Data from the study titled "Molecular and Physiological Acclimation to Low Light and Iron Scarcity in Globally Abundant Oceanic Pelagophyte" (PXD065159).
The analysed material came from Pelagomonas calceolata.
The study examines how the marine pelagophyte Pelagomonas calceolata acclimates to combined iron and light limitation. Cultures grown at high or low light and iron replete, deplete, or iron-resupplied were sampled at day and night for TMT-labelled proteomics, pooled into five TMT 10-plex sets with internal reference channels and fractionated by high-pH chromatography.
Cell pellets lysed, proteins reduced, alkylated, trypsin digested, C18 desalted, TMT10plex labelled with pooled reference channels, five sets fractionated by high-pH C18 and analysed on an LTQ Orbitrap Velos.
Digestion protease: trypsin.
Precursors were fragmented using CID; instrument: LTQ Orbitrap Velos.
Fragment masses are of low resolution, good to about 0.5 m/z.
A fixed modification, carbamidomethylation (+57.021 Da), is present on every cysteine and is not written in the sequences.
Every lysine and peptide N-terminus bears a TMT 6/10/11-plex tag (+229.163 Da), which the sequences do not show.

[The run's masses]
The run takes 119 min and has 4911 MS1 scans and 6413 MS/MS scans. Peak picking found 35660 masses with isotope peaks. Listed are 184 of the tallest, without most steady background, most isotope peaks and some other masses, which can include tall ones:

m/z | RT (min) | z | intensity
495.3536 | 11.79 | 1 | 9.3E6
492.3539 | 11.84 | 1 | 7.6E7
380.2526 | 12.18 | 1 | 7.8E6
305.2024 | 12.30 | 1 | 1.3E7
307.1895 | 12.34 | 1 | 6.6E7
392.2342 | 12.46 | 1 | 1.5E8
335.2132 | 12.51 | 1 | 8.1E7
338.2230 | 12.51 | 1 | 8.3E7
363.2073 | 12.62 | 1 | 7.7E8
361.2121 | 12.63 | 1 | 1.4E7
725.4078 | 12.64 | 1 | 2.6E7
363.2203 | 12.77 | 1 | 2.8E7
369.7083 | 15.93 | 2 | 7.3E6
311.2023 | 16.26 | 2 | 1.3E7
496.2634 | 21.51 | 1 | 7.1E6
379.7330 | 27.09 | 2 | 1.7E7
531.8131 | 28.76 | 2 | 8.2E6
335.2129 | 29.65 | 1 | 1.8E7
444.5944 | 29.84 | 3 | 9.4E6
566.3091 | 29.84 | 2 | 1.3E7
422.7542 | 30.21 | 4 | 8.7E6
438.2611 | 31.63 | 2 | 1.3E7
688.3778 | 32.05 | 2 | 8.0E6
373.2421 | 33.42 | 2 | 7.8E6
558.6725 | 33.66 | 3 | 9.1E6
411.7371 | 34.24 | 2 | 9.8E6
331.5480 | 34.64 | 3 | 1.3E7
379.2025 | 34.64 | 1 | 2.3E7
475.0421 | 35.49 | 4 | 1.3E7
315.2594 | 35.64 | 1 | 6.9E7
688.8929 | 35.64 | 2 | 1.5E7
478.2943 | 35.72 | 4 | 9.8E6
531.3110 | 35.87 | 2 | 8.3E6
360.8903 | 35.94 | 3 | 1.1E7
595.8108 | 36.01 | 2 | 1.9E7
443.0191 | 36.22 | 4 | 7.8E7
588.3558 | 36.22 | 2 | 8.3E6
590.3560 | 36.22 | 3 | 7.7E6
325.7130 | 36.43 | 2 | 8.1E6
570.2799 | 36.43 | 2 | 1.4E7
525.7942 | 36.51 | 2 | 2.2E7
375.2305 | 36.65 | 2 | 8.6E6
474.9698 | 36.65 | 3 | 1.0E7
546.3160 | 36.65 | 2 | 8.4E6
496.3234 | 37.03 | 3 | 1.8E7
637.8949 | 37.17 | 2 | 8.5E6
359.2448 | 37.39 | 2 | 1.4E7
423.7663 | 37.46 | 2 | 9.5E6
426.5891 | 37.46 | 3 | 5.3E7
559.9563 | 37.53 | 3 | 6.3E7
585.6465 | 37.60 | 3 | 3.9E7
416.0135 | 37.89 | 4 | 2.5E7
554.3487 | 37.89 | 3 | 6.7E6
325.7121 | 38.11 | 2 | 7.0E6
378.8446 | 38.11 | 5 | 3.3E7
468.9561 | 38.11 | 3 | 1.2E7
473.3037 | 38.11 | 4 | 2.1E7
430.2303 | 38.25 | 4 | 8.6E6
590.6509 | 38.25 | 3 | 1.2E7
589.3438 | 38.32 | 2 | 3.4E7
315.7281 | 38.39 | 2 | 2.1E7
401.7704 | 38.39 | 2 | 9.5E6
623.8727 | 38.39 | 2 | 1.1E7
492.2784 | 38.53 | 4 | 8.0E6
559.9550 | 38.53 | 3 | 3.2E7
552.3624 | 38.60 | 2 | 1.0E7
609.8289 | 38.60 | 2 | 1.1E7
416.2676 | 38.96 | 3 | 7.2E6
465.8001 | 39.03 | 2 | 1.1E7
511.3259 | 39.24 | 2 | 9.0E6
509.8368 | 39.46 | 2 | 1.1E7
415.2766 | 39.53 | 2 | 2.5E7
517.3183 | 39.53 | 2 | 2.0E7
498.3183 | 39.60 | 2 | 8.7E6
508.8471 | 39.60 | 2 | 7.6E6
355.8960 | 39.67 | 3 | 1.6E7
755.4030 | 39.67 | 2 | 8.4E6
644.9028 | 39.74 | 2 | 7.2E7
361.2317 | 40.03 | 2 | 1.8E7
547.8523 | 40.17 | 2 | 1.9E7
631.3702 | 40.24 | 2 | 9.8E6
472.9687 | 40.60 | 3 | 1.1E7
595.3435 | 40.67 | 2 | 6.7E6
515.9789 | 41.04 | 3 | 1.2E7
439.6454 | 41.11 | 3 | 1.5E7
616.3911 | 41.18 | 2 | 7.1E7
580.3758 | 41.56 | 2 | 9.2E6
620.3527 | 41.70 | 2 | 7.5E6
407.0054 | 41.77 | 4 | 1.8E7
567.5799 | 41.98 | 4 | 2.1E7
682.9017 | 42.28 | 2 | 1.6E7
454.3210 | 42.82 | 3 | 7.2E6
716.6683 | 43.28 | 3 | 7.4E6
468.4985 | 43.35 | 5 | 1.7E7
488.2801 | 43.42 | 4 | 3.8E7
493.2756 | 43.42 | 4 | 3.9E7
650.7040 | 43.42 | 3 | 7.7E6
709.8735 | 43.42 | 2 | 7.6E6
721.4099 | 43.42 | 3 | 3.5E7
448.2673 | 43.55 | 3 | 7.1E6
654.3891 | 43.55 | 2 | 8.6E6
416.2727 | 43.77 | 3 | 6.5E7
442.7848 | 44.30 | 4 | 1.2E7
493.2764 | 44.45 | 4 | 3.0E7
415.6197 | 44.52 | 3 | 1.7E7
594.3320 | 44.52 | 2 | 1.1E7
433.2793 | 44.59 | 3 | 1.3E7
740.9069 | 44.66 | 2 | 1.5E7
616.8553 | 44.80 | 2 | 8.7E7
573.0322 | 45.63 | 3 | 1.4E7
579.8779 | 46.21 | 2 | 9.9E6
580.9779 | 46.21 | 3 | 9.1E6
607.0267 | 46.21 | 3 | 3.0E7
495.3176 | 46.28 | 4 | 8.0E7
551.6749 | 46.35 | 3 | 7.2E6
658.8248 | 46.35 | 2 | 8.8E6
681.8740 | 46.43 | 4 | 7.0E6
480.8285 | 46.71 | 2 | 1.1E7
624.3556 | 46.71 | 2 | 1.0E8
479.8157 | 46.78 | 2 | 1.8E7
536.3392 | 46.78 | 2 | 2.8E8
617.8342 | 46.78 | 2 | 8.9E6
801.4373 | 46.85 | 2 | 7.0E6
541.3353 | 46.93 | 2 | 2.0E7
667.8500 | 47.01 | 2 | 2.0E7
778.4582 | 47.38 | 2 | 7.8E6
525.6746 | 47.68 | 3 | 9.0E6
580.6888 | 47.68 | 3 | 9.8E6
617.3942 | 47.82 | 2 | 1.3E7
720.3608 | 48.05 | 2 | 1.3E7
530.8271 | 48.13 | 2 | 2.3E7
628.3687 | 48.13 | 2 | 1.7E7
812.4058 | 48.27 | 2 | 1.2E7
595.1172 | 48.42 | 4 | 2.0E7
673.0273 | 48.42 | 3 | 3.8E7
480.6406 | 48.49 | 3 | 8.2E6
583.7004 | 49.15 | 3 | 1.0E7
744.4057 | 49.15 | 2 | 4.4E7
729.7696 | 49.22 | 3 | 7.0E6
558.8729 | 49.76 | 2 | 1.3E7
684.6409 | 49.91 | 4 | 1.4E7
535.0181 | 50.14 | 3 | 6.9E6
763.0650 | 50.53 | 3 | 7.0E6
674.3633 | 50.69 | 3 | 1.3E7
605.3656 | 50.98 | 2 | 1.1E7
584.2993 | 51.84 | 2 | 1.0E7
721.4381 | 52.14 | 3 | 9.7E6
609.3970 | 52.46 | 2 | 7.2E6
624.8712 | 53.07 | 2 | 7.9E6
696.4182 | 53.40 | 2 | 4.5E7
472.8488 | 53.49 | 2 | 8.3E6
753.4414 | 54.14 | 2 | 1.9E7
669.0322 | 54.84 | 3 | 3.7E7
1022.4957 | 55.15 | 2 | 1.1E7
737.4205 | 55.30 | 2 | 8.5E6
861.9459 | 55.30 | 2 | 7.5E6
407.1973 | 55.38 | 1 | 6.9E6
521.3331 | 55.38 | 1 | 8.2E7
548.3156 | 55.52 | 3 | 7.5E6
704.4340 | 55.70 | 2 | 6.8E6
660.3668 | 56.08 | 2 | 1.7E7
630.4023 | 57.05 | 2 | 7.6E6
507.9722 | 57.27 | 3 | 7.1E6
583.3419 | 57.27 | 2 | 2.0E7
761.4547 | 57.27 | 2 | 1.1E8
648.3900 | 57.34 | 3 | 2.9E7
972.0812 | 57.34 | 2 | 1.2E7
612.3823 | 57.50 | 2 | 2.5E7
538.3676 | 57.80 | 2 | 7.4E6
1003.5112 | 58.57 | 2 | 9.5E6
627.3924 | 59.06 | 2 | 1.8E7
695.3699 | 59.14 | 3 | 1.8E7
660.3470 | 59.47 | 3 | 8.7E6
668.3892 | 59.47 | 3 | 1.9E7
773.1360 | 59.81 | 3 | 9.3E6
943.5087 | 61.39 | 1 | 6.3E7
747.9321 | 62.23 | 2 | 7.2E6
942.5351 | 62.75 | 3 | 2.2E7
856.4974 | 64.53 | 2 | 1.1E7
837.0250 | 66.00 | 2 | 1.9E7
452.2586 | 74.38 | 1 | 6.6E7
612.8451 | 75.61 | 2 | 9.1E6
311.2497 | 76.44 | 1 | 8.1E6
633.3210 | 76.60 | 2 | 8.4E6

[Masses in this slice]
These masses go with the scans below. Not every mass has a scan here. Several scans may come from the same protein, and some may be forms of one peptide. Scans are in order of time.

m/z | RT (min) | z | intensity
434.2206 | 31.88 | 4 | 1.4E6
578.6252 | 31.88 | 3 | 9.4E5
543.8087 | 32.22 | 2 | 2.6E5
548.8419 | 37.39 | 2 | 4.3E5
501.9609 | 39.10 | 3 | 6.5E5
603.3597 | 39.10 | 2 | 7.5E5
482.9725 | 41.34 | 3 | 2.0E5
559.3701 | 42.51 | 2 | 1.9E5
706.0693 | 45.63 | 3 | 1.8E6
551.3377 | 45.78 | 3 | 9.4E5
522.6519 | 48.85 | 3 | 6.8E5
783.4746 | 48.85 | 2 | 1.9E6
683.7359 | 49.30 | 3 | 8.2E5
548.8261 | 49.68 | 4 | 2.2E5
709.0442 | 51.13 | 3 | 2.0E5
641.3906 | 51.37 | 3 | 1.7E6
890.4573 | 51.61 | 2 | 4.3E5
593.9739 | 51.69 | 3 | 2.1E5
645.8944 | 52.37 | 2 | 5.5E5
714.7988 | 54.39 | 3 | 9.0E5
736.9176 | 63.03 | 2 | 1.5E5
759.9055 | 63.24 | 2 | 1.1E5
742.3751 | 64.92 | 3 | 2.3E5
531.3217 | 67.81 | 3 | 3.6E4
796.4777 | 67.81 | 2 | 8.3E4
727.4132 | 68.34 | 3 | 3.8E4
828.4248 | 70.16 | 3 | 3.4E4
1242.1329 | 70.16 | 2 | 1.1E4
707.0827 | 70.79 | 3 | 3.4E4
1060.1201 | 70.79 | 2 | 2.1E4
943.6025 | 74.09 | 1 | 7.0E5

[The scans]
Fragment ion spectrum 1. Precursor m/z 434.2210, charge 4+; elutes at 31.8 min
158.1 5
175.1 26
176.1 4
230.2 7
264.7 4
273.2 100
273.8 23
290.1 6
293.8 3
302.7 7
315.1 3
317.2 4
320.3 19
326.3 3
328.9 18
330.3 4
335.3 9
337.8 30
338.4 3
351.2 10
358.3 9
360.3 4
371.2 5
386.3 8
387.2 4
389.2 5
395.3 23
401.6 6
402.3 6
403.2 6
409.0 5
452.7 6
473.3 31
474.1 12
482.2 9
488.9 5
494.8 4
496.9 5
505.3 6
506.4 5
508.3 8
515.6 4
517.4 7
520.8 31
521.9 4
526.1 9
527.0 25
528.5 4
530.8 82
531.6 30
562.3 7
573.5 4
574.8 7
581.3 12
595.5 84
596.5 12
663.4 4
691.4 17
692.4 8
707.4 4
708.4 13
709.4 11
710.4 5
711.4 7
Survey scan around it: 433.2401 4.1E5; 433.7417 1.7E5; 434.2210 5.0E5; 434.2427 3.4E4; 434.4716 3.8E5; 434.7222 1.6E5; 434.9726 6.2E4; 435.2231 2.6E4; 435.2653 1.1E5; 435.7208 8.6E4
First choice: SLRDEDDEVRDR, 0.99
Protein: Coatomer subunit gamma (PECAL_3P18760, A0A8J2SPQ4)
What each peak is: y1 at 175.1 | y4++ or y2-NH3 at 273.2 | y2 at 290.1 | b1 at 317.2 | y5++ at 337.8 | b4++ at 351.2 | y6-H2O++ at 386.3 | y6++ at 395.3 | a2 at 402.3 | y7++ at 452.7 | b6++ or y11+++ at 473.3 | y8++ at 517.4 | b11+++ at 520.8 | b7++ at 530.8 | y9++ at 574.8 | b8++ at 595.5

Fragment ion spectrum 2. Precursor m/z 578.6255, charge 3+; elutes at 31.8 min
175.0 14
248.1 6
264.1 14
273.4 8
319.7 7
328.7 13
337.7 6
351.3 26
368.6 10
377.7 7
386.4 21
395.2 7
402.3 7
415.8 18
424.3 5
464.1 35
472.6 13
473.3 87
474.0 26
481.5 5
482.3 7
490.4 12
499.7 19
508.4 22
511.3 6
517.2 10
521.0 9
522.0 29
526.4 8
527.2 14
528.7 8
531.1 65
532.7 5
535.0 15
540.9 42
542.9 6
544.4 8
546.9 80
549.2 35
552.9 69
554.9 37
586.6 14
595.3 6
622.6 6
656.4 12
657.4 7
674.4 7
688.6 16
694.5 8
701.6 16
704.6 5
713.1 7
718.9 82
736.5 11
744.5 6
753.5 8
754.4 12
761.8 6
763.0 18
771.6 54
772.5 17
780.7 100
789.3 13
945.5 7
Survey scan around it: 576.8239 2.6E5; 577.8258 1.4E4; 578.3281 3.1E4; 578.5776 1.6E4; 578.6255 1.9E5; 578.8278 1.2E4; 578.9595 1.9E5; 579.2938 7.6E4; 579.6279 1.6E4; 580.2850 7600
Same neutral mass as scan 1, at another charge and at about the same time. Recurring here: scan 1's b4++, b7++, b8++, b11+++, y1, y6++ and y8++.
First choice: SLRDEDDEVRDR, 0.99
Protein: Coatomer subunit gamma (PECAL_3P18760, A0A8J2SPQ4)
What each peak is: y1 at 175.0 | y6+++ at 264.1 | b4++ at 351.3 | y6-H2O++ at 386.4 | y6++ at 395.2 | b5++ at 415.8 | b6++ at 473.3 | y8-H2O++ at 508.4 | y8++ at 517.2 | b11+++ at 521.0 | b7-H2O++ at 522.0 | b7++ at 531.1 | b3 or b8-H2O++ at 586.6 | b8++ at 595.3 | y5-H2O at 656.4 | y5 at 674.4 | b4 at 701.6 | b11-H2O++ at 771.6 | b11++ at 780.7 | b6 at 945.5

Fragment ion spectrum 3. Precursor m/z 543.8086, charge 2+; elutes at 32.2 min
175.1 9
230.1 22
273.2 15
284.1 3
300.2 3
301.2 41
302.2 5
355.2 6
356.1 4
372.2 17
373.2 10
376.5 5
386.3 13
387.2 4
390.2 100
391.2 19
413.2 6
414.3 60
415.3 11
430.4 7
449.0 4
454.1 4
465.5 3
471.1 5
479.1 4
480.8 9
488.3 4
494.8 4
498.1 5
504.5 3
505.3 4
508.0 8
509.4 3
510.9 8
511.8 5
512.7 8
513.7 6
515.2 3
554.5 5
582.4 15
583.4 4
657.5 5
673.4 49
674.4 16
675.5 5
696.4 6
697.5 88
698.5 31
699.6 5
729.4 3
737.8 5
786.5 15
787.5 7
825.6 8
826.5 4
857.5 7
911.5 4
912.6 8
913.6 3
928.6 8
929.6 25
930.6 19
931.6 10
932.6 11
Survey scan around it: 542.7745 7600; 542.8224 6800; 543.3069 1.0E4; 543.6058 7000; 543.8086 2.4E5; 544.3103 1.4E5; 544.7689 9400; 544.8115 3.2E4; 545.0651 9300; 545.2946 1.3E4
First choice: ALPADQSR, 0.99
Protein: HMG box domain-containing protein (PECAL_6P03880, A0A8J2T2D7)
What each peak is: y1 at 175.1 | a1 at 273.2 | b1 at 301.2 | y3-H2O at 372.2 | a2 at 386.3 | y3 at 390.2 | y3 isotope at 391.2 | b2 at 414.3 | b2 isotope at 415.3 | y4-NH3 at 488.3 | y4 at 505.3 | a4 at 554.5 | b4 at 582.4 | b4 isotope at 583.4 | y6 at 673.4 | y6 isotope at 674.4 | b5 at 697.5 | b5 isotope at 698.5 | y7 at 786.5 | y7 isotope at 787.5 | b6 at 825.6 | b6 isotope at 826.5 | b7 at 912.6 | b7 isotope at 913.6

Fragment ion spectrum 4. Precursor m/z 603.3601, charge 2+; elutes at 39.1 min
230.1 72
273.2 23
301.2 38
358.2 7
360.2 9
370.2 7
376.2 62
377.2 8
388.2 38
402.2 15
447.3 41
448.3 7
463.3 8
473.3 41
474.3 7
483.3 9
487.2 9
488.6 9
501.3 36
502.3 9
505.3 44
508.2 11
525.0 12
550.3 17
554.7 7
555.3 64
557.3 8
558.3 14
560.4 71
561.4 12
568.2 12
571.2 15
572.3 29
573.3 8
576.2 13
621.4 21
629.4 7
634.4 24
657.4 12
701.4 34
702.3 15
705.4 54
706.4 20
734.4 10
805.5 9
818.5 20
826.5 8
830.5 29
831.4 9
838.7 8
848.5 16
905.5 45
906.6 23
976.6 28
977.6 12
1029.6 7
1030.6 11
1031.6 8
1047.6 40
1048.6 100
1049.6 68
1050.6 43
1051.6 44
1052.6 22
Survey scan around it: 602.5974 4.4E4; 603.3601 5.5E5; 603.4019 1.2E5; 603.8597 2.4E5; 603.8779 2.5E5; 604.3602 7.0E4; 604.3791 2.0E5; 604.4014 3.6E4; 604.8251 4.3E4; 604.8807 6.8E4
First choice: ASIAEEK, 0.95
Protein: Uncharacterized protein (PCAL00307_LOCUS2912, A0A7S3ZLZ7)
What each peak is: a1 at 273.2 | b1 at 301.2 | y1-H2O at 358.2 | a2 at 360.2 | b2-H2O at 370.2 | y1 at 376.2 | y1 isotope at 377.2 | b2 at 388.2 | a3 at 473.3 | b3-H2O at 483.3 | b3 at 501.3 | b3 isotope at 502.3 | y2 at 505.3 | b4 at 572.3 | b4 isotope at 573.3 | y3 at 634.4 | b5 at 701.4 | b5 isotope at 702.3 | y4 at 705.4 | y4 isotope at 706.4 | y5 at 818.5 | b6 at 830.5 | b6 isotope at 831.4 | y6 at 905.5 | y6 isotope at 906.6

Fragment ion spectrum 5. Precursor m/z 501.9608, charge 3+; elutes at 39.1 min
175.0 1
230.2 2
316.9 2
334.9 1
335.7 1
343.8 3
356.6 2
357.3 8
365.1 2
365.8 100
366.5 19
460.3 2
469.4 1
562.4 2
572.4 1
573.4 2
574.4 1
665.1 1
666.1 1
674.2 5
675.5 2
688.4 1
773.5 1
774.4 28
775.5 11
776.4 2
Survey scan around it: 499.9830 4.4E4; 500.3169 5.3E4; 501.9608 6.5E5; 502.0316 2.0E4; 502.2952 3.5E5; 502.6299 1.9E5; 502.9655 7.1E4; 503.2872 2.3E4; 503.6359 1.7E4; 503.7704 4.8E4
First choice: FANPDPTKR, 0.95
Protein: Uncharacterized protein (PECAL_1P19270, A0A8J2WXH3)
What each peak is: y4++ at 365.8 | b3 at 562.4 | b5 at 774.4 | b5 isotope at 775.5

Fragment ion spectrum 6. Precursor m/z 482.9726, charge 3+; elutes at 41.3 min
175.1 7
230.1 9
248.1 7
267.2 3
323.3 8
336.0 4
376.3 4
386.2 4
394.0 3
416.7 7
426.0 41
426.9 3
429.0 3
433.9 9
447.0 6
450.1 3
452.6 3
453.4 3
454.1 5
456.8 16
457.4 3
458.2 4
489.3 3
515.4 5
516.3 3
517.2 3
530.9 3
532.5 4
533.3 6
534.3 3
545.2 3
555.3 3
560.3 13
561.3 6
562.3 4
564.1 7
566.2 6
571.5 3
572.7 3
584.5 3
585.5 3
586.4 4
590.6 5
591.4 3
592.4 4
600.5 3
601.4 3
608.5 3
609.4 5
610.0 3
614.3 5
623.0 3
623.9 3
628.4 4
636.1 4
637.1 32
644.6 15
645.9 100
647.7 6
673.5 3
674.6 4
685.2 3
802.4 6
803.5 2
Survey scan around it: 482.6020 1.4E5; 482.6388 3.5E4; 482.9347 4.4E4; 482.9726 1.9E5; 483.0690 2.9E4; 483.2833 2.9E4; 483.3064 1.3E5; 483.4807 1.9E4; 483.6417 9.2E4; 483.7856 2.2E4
First choice: SATALEIKR, 0.98
Protein: J domain-containing protein (PECAL_1P24520, A0A8J2WF40)
What each peak is: y1 at 175.1 | b3 at 489.3 | y2 at 532.5 | b4 at 560.3 | b4 isotope at 561.3 | b8++ at 637.1 | b5 at 673.5 | b6 at 802.4 | b6 isotope at 803.5

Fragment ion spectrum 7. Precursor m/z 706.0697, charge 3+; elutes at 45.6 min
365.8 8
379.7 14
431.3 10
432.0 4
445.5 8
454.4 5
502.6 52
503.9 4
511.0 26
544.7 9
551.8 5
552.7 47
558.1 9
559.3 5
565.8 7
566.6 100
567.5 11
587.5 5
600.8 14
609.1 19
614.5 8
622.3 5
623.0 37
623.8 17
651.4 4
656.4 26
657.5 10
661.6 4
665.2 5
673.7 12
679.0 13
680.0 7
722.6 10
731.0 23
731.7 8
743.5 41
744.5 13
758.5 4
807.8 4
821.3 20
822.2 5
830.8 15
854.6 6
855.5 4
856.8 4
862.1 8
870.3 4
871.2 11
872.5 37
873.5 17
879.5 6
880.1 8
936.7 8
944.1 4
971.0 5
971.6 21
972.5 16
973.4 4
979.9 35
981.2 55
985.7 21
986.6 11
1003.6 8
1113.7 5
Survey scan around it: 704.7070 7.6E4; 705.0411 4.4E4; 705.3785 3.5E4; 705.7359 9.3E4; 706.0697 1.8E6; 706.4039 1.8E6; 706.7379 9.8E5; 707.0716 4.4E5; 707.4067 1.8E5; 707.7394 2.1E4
First choice: KGNMNQLESPTVIAR, 0.99
Protein: IPT/TIG domain-containing protein (PCAL00307_LOCUS12228, A0A7S3ZX14)
What each peak is: b3++ at 379.7 | b5++ at 502.6 | b6++ at 566.6 | b1 at 587.5 | b7++ at 623.0 | y6 at 656.4 | y6 isotope at 657.5 | b9++ at 731.0 | y7 at 743.5 | y7 isotope at 744.5 | b3 at 758.5 | b11-H2O++ at 821.3 | y8 at 872.5 | y8 isotope at 873.5 | b12++ at 879.5 | b14++ at 971.6 | y9 or b5-H2O at 985.7 | b5 at 1003.6

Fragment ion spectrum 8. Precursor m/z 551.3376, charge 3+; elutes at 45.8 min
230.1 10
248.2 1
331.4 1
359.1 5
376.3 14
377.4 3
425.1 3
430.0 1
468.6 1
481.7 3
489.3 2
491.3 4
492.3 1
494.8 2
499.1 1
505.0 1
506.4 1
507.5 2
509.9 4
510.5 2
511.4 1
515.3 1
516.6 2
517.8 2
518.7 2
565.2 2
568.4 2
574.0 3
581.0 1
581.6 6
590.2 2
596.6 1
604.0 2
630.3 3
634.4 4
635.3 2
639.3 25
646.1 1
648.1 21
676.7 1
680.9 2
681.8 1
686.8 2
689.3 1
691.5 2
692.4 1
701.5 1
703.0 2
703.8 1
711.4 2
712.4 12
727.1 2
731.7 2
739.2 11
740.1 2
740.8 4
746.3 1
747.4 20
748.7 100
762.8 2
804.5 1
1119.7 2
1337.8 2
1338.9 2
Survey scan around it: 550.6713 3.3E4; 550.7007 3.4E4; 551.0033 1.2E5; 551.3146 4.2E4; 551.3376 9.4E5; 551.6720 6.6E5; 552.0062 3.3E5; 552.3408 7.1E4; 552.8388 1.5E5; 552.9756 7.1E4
First choice: EFQGLKDK, 0.99
Protein: Coatomer subunit gamma (PECAL_3P18760, A0A8J2SPQ4)
What each peak is: b1 at 359.1 | y1 at 376.3 | y1 isotope at 377.4 | y3++ at 425.1 | y4++ at 481.7 | y2 at 491.3 | y2 isotope at 492.3 | y5++ at 509.9 | y6++ at 574.0 | b6++ at 581.6 | b3 at 634.4 | b3 isotope at 635.3 | b7++ at 639.3

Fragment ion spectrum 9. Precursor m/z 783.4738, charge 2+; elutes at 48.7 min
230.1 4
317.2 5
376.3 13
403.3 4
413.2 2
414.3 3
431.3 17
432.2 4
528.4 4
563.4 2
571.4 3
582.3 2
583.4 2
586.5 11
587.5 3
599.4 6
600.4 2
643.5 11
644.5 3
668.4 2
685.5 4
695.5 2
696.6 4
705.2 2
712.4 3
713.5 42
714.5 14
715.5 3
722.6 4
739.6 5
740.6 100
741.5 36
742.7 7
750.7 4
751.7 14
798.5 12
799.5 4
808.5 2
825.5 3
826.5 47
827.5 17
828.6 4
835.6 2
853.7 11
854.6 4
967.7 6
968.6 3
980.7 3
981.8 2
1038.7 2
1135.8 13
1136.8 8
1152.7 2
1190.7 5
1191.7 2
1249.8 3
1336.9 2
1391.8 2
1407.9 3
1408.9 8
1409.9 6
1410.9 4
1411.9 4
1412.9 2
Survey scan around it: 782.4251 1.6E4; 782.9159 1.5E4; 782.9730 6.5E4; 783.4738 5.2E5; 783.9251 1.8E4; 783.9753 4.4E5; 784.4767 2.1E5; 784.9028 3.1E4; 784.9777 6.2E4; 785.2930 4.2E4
First choice: SNPANLPGPLK, 0.99
Protein: IPT/TIG domain-containing protein (PCAL00307_LOCUS12228, A0A7S3ZX14)
What each peak is: b1 at 317.2 | y1 at 376.3 | a2 at 403.3 | b2-H2O at 413.2 | b2-NH3 at 414.3 | b2 at 431.3 | b2 isotope at 432.2 | b3 at 528.4 | a4 at 571.4 | b4-NH3 at 582.3 | y3 at 586.5 | y3 isotope at 587.5 | b4 at 599.4 | b4 isotope at 600.4 | y4 at 643.5 | y4 isotope at 644.5 | a5 at 685.5 | b5-H2O at 695.5 | b5-NH3 at 696.6 | b5 at 713.5 | b5 isotope at 714.5 | y5-H2O at 722.6 | y5 at 740.6 | y5 isotope at 741.5 | a6 at 798.5 | b6-H2O at 808.5 | b6 at 826.5 | b6 isotope at 827.5 | y6-H2O at 835.6 | y6 at 853.7 | y6 isotope at 854.6 | y7 at 967.7 | y7 isotope at 968.6 | b8 at 980.7 | b8 isotope at 981.8 | y8 at 1038.7 | y9 at 1135.8 | y9 isotope at 1136.8 | b10 at 1190.7 | b10 isotope at 1191.7 | y10 at 1249.8

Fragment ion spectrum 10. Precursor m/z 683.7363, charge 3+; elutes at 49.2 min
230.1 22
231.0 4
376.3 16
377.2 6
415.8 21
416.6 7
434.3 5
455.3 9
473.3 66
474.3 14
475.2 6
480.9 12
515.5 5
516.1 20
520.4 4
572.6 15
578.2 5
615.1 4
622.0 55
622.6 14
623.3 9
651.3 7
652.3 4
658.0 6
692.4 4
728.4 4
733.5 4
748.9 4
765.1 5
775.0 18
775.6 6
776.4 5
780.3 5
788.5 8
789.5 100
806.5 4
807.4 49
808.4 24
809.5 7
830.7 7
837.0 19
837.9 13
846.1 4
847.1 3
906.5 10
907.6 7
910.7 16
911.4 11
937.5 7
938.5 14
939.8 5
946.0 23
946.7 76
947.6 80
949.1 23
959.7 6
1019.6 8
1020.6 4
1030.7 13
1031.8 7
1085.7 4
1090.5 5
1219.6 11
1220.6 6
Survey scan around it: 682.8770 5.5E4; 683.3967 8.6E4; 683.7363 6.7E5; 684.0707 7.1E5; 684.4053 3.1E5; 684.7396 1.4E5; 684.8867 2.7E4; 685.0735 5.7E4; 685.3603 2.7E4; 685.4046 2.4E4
First choice: FGGSNDVLAEKPK, 0.99
Protein: Uncharacterized protein (PECAL_1P19270, A0A8J2WXH3)
What each peak is: y1 at 376.3 | y3++ at 415.8 | b2 at 434.3 | y2-H2O at 455.3 | y2 at 473.3 | y2 isotope at 474.3 | y5++ at 516.1 | y6++ at 572.6 | b4 at 578.2 | y7++ at 622.0 | b5 at 692.4 | b6 at 807.4 | b6 isotope at 808.4 | y3 at 830.7 | y12++ at 837.0 | b7 at 906.5 | b7 isotope at 907.6 | y4 at 959.7 | b8 at 1019.6 | b8 isotope at 1020.6 | y5 at 1030.7 | y5 isotope at 1031.8 | b9 at 1090.5 | b10 at 1219.6 | b10 isotope at 1220.6

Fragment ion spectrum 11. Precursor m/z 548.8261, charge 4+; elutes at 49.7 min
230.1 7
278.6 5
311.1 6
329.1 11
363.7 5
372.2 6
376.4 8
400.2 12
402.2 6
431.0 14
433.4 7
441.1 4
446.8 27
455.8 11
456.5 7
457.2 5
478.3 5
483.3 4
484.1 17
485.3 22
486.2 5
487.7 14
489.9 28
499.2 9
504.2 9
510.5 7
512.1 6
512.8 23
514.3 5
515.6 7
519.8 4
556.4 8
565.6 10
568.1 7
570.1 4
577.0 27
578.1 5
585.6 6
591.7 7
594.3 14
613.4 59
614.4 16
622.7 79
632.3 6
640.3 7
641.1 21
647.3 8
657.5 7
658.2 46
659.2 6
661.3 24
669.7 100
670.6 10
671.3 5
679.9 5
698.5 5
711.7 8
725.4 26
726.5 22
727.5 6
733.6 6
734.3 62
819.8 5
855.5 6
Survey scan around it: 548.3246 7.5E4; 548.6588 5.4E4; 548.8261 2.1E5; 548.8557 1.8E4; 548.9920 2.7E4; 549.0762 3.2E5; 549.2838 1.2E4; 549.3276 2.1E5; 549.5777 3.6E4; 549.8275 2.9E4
First choice: AAIAGLEGQELGGRPLRVR, 0.99
Protein: RRM domain-containing protein (PCAL00307_LOCUS176, A0A6S8QG90)
What each peak is: b2 at 372.2 | y8++ at 455.8 | b3 at 485.3 | b3 isotope at 486.2 | y13+++ at 489.9 | y9++ at 512.8 | b4 at 556.4 | y10++ at 577.0 | b5 at 613.4 | b5 isotope at 614.4 | y11++ at 641.1 | y12++ at 669.7 | y13++ at 734.3 | b7 at 855.5

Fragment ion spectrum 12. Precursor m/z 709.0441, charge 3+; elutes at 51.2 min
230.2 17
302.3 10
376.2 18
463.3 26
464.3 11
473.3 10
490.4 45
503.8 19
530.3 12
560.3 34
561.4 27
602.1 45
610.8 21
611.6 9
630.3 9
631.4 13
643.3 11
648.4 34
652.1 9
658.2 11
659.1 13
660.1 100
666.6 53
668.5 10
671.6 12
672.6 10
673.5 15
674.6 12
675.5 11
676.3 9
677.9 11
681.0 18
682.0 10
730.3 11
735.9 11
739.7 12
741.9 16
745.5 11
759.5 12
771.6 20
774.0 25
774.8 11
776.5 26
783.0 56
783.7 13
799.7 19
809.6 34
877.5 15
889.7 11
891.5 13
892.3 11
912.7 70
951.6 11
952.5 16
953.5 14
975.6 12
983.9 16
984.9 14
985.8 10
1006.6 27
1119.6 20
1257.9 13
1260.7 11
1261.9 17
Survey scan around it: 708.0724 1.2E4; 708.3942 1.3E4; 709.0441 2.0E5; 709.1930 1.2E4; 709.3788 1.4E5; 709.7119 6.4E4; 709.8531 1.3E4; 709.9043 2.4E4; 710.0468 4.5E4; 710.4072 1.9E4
First choice: no peptide assigned

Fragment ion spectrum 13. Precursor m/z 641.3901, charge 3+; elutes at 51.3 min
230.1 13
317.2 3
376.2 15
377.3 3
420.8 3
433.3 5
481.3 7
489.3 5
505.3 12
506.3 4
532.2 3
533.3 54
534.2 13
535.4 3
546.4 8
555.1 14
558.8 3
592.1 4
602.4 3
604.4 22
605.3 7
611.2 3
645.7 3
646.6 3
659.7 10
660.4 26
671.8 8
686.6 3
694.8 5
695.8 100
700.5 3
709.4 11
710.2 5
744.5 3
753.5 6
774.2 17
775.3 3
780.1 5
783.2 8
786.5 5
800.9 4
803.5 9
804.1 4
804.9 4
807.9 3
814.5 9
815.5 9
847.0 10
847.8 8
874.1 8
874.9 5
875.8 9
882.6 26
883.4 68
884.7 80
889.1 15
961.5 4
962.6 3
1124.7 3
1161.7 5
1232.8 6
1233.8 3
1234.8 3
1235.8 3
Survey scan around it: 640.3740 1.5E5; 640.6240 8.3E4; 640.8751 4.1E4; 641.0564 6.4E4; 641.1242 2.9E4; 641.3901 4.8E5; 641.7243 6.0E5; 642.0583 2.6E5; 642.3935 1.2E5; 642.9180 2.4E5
First choice: STDAPLFKVEK, 0.99
Protein: Uncharacterized protein (PECAL_1P14620, A0A8J2S5U7)
What each peak is: b1 at 317.2 | y1 at 376.2 | y1 isotope at 377.3 | y2 at 505.3 | y2 isotope at 506.3 | b3 at 533.3 | b3 isotope at 534.2 | y5++ at 555.1 | y6-H2O++ at 602.4 | y3 at 604.4 | y3 isotope at 605.3 | b8++ or y7++ at 659.7 | y8++ at 695.8 | b9-H2O++ at 700.5 | b9++ at 709.4 | b10++ at 774.2 | y10++ at 803.5 | b6 at 814.5

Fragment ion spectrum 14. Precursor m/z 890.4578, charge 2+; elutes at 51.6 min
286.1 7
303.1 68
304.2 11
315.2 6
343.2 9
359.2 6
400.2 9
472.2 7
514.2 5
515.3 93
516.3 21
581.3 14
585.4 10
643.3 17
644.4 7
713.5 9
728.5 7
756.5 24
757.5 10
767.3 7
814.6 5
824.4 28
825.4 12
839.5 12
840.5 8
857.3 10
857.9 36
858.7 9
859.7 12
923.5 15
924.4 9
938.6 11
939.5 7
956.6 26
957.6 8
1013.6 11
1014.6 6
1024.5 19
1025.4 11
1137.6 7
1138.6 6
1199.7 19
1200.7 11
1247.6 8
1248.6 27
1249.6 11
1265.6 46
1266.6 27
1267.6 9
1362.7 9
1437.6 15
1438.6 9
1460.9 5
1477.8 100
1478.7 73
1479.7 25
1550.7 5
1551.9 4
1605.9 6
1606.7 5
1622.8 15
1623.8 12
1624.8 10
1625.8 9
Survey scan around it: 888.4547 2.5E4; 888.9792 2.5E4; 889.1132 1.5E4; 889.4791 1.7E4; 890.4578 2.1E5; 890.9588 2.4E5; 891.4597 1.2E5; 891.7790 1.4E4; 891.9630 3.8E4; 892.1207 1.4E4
First choice: LGDQLTVGGEYDQR, 0.99
Protein: Uncharacterized protein (PECAL_5P05770, A0A8J2STK2)
What each peak is: y2-NH3 at 286.1 | y2 at 303.1 | a1 at 315.2 | b1 at 343.2 | b2 or y3-H2O at 400.2 | b3 at 515.3 | b3 isotope at 516.3 | y4 at 581.3 | b4 at 643.3 | b4 isotope at 644.4 | a5 at 728.5 | b5 at 756.5 | b5 isotope at 757.5 | y6 at 767.3 | y7 at 824.4 | y7 isotope at 825.4 | b6-H2O at 839.5 | y8 at 923.5 | y8 isotope at 924.4 | b7-H2O at 938.6 | b7 at 956.6 | b7 isotope at 957.6 | b8 at 1013.6 | b8 isotope at 1014.6 | y9 at 1024.5 | y9 isotope at 1025.4 | y10 at 1137.6 | y10 isotope at 1138.6 | b10 at 1199.7 | b10 isotope at 1200.7 | y11-H2O at 1247.6 | y11-NH3 at 1248.6 | y11-NH3 isotope at 1249.6 | y11 at 1265.6 | y11 isotope at 1266.6 | b11 at 1362.7 | y13 at 1437.6 | y13 isotope at 1438.6 | b12 at 1477.8 | b12 isotope at 1478.7 | b13 at 1605.9

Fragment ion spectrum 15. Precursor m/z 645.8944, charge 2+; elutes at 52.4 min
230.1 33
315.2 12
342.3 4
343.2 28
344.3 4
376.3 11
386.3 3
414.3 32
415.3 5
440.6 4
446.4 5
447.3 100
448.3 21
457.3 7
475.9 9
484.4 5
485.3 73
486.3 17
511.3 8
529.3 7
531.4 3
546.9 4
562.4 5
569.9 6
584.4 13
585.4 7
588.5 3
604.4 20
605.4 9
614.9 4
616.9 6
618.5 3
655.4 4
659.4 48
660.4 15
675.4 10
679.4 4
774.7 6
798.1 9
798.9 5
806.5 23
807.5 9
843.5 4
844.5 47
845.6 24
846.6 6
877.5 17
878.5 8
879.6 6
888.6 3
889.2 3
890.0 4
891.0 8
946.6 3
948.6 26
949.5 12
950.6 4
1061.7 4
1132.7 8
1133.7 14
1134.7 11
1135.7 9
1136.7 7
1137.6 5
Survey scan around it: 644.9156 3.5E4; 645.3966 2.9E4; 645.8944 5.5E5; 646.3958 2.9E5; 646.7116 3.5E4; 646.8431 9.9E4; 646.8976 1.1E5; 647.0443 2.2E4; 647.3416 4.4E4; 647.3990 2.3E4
First choice: IAAFPDAK, 0.99
Protein: Glycosyltransferase 2-like domain-containing protein (PECAL_1P17280, A0A8J2WEJ6)
What each peak is: a1 at 315.2 | b1 at 343.2 | y1 at 376.3 | a2 at 386.3 | b2 at 414.3 | b2 isotope at 415.3 | y2 at 447.3 | y2 isotope at 448.3 | a3 at 457.3 | b3 at 485.3 | b3 isotope at 486.3 | y3 at 562.4 | a4 at 604.4 | y4 at 659.4 | y4 isotope at 660.4 | y5 at 806.5 | y5 isotope at 807.5 | b6 at 844.5 | b6 isotope at 845.6 | y6 at 877.5 | y6 isotope at 878.5 | y7 at 948.6 | y7 isotope at 949.5

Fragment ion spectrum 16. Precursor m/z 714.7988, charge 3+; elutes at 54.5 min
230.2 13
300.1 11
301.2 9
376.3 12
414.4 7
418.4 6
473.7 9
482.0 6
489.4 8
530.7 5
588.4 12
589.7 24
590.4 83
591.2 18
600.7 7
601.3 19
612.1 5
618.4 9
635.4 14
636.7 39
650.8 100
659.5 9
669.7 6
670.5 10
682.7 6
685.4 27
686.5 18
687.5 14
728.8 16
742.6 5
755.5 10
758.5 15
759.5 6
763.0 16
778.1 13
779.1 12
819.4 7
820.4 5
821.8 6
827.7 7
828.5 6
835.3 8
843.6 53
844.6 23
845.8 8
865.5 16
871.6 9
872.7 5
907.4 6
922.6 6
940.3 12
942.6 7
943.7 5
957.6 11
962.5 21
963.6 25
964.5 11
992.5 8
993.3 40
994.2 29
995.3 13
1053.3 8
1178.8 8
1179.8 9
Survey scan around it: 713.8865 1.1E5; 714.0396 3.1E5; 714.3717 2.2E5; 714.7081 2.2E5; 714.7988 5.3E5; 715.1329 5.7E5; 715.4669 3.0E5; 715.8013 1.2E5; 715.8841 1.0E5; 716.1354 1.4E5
First choice: ALSSVAIAKPSAVIK, 0.99
Protein: Coatomer subunit gamma (PECAL_3P18760, A0A8J2SPQ4)
What each peak is: y1 at 376.3 | b2 at 414.4 | y2 at 489.4 | b4 or y3 at 588.4 | y7++ at 601.3 | y8++ at 636.7 | b9++ at 650.8 | y4 at 659.5 | y10++ at 728.8 | b11++ at 742.6 | b6 at 758.5 | b6 isotope at 759.5 | y11++ or b12++ at 778.1 | y12++ at 821.8 | b13++ at 827.7 | y6 at 843.6 | y6 isotope at 844.6 | y13++ at 865.5 | b7 at 871.6 | b7 isotope at 872.7 | b8 at 942.6 | b8 isotope at 943.7

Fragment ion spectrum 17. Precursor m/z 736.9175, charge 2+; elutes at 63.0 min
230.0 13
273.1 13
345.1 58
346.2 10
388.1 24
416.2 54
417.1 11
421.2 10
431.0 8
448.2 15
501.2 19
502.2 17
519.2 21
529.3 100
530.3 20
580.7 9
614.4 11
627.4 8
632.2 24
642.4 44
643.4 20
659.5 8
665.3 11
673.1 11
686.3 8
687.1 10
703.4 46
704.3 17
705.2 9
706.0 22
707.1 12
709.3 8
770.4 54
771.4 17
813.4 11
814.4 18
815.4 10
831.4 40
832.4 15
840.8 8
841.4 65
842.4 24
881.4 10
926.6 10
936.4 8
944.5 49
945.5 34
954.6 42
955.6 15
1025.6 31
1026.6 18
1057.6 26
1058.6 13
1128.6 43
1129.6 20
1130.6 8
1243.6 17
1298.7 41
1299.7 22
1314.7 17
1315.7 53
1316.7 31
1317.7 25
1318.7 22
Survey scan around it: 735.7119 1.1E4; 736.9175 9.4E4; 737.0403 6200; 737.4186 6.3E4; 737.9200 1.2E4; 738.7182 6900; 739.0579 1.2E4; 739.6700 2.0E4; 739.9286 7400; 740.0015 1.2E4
First choice: DALLQAIAGTDR, 0.99
Protein: Plastid lipid-associated protein/fibrillin conserved domain-containing protein (PECAL_5P28410, A0A8J2SYW1)
What each peak is: y2-NH3 at 273.1 | b1 at 345.1 | a2 at 388.1 | b2 at 416.2 | b2 isotope at 417.1 | y4-NH3 at 431.0 | y4 at 448.2 | a3 or y5-H2O at 501.2 | y5 at 519.2 | b3 at 529.3 | b3 isotope at 530.3 | a4 at 614.4 | y6 at 632.2 | b4 at 642.4 | b4 isotope at 643.4 | y7-NH3 at 686.3 | y7 at 703.4 | y7 isotope at 704.3 | b5 at 770.4 | b5 isotope at 771.4 | y8-H2O at 813.4 | y8-NH3 at 814.4 | y8-NH3 isotope at 815.4 | y8 at 831.4 | y8 isotope at 832.4 | b6 at 841.4 | b6 isotope at 842.4 | a7 or y9-H2O at 926.6 | y9 at 944.5 | y9 isotope at 945.5 | b7 at 954.6 | b7 isotope at 955.6 | b8 at 1025.6 | b8 isotope at 1026.6 | y10 at 1057.6 | y10 isotope at 1058.6 | y11 at 1128.6 | y11 isotope at 1129.6 | b11 at 1298.7 | b11 isotope at 1299.7

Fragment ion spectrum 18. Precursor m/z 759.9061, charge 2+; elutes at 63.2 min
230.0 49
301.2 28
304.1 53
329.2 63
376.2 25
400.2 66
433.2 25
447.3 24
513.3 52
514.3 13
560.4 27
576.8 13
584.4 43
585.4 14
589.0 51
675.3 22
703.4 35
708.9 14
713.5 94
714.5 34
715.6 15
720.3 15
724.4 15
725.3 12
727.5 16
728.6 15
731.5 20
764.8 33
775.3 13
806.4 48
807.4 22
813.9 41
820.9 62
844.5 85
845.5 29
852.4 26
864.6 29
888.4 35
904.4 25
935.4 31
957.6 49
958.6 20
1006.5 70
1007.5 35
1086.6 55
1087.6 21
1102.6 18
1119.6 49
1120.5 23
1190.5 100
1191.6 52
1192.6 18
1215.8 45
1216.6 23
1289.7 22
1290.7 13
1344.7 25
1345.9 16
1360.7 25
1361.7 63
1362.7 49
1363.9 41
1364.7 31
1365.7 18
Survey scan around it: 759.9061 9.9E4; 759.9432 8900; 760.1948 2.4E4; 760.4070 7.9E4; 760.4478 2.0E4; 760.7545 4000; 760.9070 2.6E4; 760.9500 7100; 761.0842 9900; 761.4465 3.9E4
First choice: VALAEMIEEER, 0.99
Protein: PWI domain-containing protein (PECAL_1P16370, A0A8J2S8C3)
What each peak is: a1 at 301.2 | y2 at 304.1 | b1 at 329.2 | b2 at 400.2 | y3 at 433.2 | b3 at 513.3 | b3 isotope at 514.3 | y9++ at 560.4 | b4 at 584.4 | b4 isotope at 585.4 | y5 at 675.3 | b5 at 713.5 | b5 isotope at 714.5 | y6 at 806.4 | y6 isotope at 807.4 | b6 at 844.5 | b6 isotope at 845.5 | y7 at 935.4 | b7 at 957.6 | b7 isotope at 958.6 | y8 at 1006.5 | y8 isotope at 1007.5 | b8 at 1086.6 | b8 isotope at 1087.6 | y9-NH3 at 1102.6 | y9 at 1119.6 | y9 isotope at 1120.5 | y10 at 1190.5 | y10 isotope at 1191.6 | b9 at 1215.8 | b9 isotope at 1216.6 | b10 at 1344.7 | b10 isotope at 1345.9

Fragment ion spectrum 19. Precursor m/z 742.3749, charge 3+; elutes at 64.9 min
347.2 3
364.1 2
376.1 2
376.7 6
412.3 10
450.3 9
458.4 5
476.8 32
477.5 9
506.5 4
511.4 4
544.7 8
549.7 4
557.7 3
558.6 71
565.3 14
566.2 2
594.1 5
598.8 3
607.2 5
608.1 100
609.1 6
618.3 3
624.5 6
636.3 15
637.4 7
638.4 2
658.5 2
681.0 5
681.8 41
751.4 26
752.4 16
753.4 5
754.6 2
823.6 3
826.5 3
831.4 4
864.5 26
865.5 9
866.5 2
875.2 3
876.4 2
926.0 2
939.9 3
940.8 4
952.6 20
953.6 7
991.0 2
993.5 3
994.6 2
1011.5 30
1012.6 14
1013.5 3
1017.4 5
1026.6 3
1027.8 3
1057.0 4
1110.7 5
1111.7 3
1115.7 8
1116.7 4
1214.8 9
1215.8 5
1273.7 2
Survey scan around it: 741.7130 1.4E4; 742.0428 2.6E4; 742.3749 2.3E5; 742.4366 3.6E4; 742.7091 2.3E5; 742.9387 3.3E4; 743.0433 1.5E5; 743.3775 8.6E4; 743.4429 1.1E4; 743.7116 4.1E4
First choice: unassigned

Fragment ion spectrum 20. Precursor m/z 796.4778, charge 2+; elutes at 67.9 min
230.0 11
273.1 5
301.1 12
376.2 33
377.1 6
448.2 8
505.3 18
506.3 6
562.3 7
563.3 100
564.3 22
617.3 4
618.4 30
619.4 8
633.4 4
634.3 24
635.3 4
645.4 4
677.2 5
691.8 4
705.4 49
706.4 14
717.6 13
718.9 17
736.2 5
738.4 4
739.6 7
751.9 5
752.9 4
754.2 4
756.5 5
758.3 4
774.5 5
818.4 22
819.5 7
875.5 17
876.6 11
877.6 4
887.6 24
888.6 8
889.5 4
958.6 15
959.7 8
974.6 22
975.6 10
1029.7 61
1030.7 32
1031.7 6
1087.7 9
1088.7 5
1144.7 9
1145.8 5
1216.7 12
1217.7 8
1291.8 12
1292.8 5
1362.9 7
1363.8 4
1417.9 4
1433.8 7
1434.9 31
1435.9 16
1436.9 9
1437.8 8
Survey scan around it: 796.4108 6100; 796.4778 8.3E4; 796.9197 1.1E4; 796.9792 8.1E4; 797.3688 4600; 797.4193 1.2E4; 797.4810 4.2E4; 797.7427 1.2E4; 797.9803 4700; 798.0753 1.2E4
First choice: AFDAALGVLEK, 0.99
Protein: Uncharacterized protein (PECAL_5P23020, A0A8J2X6D5)
What each peak is: b1 at 301.1 | y1 at 376.2 | y1 isotope at 377.1 | b2 at 448.2 | y2 at 505.3 | y2 isotope at 506.3 | b3 at 563.3 | b3 isotope at 564.3 | b4-NH3 at 617.3 | y3 at 618.4 | y3 isotope at 619.4 | b4 at 634.3 | b4 isotope at 635.3 | b5 at 705.4 | b5 isotope at 706.4 | y4 at 717.6 | y5-H2O at 756.5 | y5 at 774.5 | b6 at 818.4 | b6 isotope at 819.5 | b7 at 875.5 | b7 isotope at 876.6 | y6 at 887.6 | y6 isotope at 888.6 | y7 at 958.6 | y7 isotope at 959.7 | b8 at 974.6 | b8 isotope at 975.6 | y8 at 1029.7 | y8 isotope at 1030.7 | b9 at 1087.7 | b9 isotope at 1088.7 | y9 at 1144.7 | y9 isotope at 1145.8 | b10 at 1216.7 | b10 isotope at 1217.7 | y10 at 1291.8 | y10 isotope at 1292.8

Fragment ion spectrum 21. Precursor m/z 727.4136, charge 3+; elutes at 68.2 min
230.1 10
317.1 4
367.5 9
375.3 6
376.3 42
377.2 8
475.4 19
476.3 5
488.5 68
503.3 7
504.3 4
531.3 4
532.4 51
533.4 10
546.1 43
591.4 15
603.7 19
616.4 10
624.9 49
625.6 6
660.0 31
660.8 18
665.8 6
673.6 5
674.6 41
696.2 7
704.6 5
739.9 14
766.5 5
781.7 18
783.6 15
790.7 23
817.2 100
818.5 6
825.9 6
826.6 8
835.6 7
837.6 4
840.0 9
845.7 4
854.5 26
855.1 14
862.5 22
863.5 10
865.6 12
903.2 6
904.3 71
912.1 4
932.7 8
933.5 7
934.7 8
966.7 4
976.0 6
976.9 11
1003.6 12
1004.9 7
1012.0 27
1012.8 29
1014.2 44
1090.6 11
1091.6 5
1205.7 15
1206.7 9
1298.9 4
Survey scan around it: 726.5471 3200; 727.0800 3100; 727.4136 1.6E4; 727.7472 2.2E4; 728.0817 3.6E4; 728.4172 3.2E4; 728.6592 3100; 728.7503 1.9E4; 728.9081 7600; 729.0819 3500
First choice: SWIMDLDDLEKK, 0.99
Protein: Glycosyltransferase 2-like domain-containing protein (PECAL_1P17280, A0A8J2WEJ6)
What each peak is: b1 at 317.1 | y2++ at 367.5 | y1 at 376.3 | y1 isotope at 377.2 | a2 at 475.4 | b6++ or y4++ at 488.5 | b2 at 503.3 | b7++ or y5++ at 546.1 | y6++ or b8++ at 603.7 | b3 at 616.4 | y7++ or b9++ at 660.0 | y10++ at 840.0 | y3 or b5 at 862.5 | b11++ at 903.2 | y11++ at 932.7 | y5 at 1090.6 | y5 isotope at 1091.6 | y6 or b8 at 1205.7

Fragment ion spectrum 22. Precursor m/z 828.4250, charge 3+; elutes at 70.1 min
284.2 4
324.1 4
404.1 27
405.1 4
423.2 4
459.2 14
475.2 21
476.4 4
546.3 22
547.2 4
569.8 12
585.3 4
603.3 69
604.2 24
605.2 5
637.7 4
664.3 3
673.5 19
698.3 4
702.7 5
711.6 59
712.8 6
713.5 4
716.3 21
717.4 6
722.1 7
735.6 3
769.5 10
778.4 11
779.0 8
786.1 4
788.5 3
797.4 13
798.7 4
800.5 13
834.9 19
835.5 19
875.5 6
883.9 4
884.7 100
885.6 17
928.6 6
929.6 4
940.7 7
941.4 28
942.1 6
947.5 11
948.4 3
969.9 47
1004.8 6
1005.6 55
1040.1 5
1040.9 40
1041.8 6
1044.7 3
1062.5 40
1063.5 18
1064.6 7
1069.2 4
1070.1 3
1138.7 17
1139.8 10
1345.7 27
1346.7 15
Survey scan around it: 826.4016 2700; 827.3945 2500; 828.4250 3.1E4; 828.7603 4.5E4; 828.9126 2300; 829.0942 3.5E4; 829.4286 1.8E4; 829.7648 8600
First choice: SAAPDEFDPDAPLIVLGAAGDGR, 0.99
Protein: DNA ligase IV (PECAL_3P00050, A0A8J2SM22)
What each peak is: y4 at 404.1 | y4 isotope at 405.1 | b3 at 459.2 | y5 at 475.2 | y6 at 546.3 | y6 isotope at 547.2 | y12++ at 569.8 | y7-H2O at 585.3 | y7 at 603.3 | y7 isotope at 604.2 | b11-H2O++ at 664.3 | b11++ at 673.5 | y8-H2O at 698.3 | y15++ at 711.6 | y8 at 716.3 | y8 isotope at 717.4 | b12++ at 722.1 | b13++ at 778.4 | y9-H2O at 797.4 | b6 at 800.5 | b14++ at 834.9 | b15-H2O++ at 875.5 | b15++ at 884.7 | y10 at 928.6 | y10 isotope at 929.6 | b16++ at 941.4 | b7 at 947.5 | b7 isotope at 948.4 | b17++ at 969.9 | b19++ at 1040.9 | b8 at 1062.5 | b8 isotope at 1063.5 | b20++ at 1069.2 | y12 at 1138.7 | y12 isotope at 1139.8 | b11 at 1345.7 | b11 isotope at 1346.7

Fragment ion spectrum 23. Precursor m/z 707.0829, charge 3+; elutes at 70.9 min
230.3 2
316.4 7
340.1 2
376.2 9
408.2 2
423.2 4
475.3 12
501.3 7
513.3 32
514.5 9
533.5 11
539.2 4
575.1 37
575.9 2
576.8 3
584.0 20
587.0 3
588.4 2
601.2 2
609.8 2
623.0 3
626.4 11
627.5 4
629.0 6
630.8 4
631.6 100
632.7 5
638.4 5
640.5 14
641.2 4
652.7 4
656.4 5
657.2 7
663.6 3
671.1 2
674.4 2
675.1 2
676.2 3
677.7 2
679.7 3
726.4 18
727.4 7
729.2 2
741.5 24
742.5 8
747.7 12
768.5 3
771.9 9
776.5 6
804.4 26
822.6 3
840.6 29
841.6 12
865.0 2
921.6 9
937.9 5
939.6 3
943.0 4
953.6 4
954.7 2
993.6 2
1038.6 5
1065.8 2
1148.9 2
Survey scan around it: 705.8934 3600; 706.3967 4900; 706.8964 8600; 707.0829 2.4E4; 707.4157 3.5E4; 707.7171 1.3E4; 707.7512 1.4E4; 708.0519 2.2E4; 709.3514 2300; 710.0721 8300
First choice: VTAPGAPELTLVDLPGLAR, 0.99
Protein: Dynamin-type G domain-containing protein (PCAL00307_LOCUS12077, A0A7S3ZWU9)
What each peak is: b3 at 501.3 | y5 at 513.3 | y5 isotope at 514.5 | b9++ at 533.5 | b10-H2O++ at 575.1 | b10++ at 584.0 | y6 at 626.4 | y6 isotope at 627.5 | b11-H2O++ at 631.6 | b6 at 726.4 | b6 isotope at 727.4 | y7 at 741.5 | y7 isotope at 742.5 | b13++ at 747.7 | b14++ at 804.4 | y8-H2O at 822.6 | y8 at 840.6 | y8 isotope at 841.6 | y9 at 953.6 | y9 isotope at 954.7

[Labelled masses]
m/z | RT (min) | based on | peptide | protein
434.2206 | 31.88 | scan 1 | SLRDEDDEVRDR | Coatomer subunit gamma (A0A8J2SPQ4)
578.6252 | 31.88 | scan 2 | SLRDEDDEVRDR | Coatomer subunit gamma (A0A8J2SPQ4)
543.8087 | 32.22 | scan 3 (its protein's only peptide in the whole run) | ALPADQSR | HMG box domain-containing protein (A0A8J2T2D7) (rests on one peptide)
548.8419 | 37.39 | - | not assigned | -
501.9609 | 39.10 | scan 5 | FANPDPTKR | Uncharacterized protein (A0A8J2WXH3)
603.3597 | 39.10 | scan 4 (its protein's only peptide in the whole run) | ASIAEEK | Uncharacterized protein (A0A7S3ZLZ7) (rests on one peptide)
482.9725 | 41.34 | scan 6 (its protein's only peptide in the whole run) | SATALEIKR | J domain-containing protein (A0A8J2WF40) (rests on one peptide)
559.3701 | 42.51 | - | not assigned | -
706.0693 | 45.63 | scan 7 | KGNMNQLESPTVIAR | IPT/TIG domain-containing protein (A0A7S3ZX14)
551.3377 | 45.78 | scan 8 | EFQGLKDK | Coatomer subunit gamma (A0A8J2SPQ4)
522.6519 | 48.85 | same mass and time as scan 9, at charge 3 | SNPANLPGPLK | IPT/TIG domain-containing protein (A0A7S3ZX14)
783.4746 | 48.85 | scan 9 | SNPANLPGPLK | IPT/TIG domain-containing protein (A0A7S3ZX14)
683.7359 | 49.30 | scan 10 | FGGSNDVLAEKPK | Uncharacterized protein (A0A8J2WXH3)
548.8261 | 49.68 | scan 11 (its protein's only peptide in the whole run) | AAIAGLEGQELGGRPLRVR | RRM domain-containing protein (A0A6S8QG90) (rests on one peptide)
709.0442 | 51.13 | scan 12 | not assigned | -
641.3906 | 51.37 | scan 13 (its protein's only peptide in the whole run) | STDAPLFKVEK | Uncharacterized protein (A0A8J2S5U7) (rests on one peptide)
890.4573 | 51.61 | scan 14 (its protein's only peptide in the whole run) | LGDQLTVGGEYDQR | Uncharacterized protein (A0A8J2STK2) (rests on one peptide)
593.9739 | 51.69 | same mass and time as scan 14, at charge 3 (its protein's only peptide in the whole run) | LGDQLTVGGEYDQR | Uncharacterized protein (A0A8J2STK2) (rests on one peptide)
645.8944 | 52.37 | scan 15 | IAAFPDAK | Glycosyltransferase 2-like domain-containing protein (A0A8J2WEJ6)
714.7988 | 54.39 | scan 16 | ALSSVAIAKPSAVIK | Coatomer subunit gamma (A0A8J2SPQ4)
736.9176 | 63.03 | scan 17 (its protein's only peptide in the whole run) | DALLQAIAGTDR | Plastid lipid-associated protein/fibrillin conserved domain-containing protein (A0A8J2SYW1) (rests on one peptide)
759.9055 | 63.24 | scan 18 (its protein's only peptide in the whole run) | VALAEMIEEER | PWI domain-containing protein (A0A8J2S8C3) (rests on one peptide)
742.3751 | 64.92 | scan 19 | not assigned | -
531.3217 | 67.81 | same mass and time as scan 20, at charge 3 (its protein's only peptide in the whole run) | AFDAALGVLEK | Uncharacterized protein (A0A8J2X6D5) (rests on one peptide)
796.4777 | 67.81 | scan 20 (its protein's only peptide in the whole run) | AFDAALGVLEK | Uncharacterized protein (A0A8J2X6D5) (rests on one peptide)
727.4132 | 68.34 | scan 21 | SWIMDLDDLEKK | Glycosyltransferase 2-like domain-containing protein (A0A8J2WEJ6)
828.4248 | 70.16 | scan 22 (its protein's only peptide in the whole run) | SAAPDEFDPDAPLIVLGAAGDGR | DNA ligase IV (A0A8J2SM22) (rests on one peptide)
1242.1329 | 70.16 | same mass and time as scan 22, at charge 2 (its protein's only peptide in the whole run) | SAAPDEFDPDAPLIVLGAAGDGR | DNA ligase IV (A0A8J2SM22) (rests on one peptide)
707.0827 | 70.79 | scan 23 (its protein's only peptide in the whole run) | VTAPGAPELTLVDLPGLAR | Dynamin-type G domain-containing protein (A0A7S3ZWU9) (rests on one peptide)
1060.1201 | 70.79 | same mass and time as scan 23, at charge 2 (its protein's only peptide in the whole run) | VTAPGAPELTLVDLPGLAR | Dynamin-type G domain-containing protein (A0A7S3ZWU9) (rests on one peptide)
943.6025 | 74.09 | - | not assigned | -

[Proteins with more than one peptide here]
- Scans 1, 2, 8 and 16: 3 peptides of Coatomer subunit gamma (PECAL_3P18760, A0A8J2SPQ4). These scans cover residues 22-29, 342-356 and 548-559 of its 940 residues.
- Scans 5 and 10: 2 peptides of Uncharacterized protein (PECAL_1P19270, A0A8J2WXH3). These scans cover residues 324-345 of its 402 residues.
- Scans 7 and 9: 2 peptides of IPT/TIG domain-containing protein (PCAL00307_LOCUS12228, A0A7S3ZX14). These scans cover residues 109-123 and 304-314 of its 937 residues.
- Scans 15 and 21: 2 peptides of Glycosyltransferase 2-like domain-containing protein (PECAL_1P17280, A0A8J2WEJ6). These scans cover residues 89-108 of its 610 residues.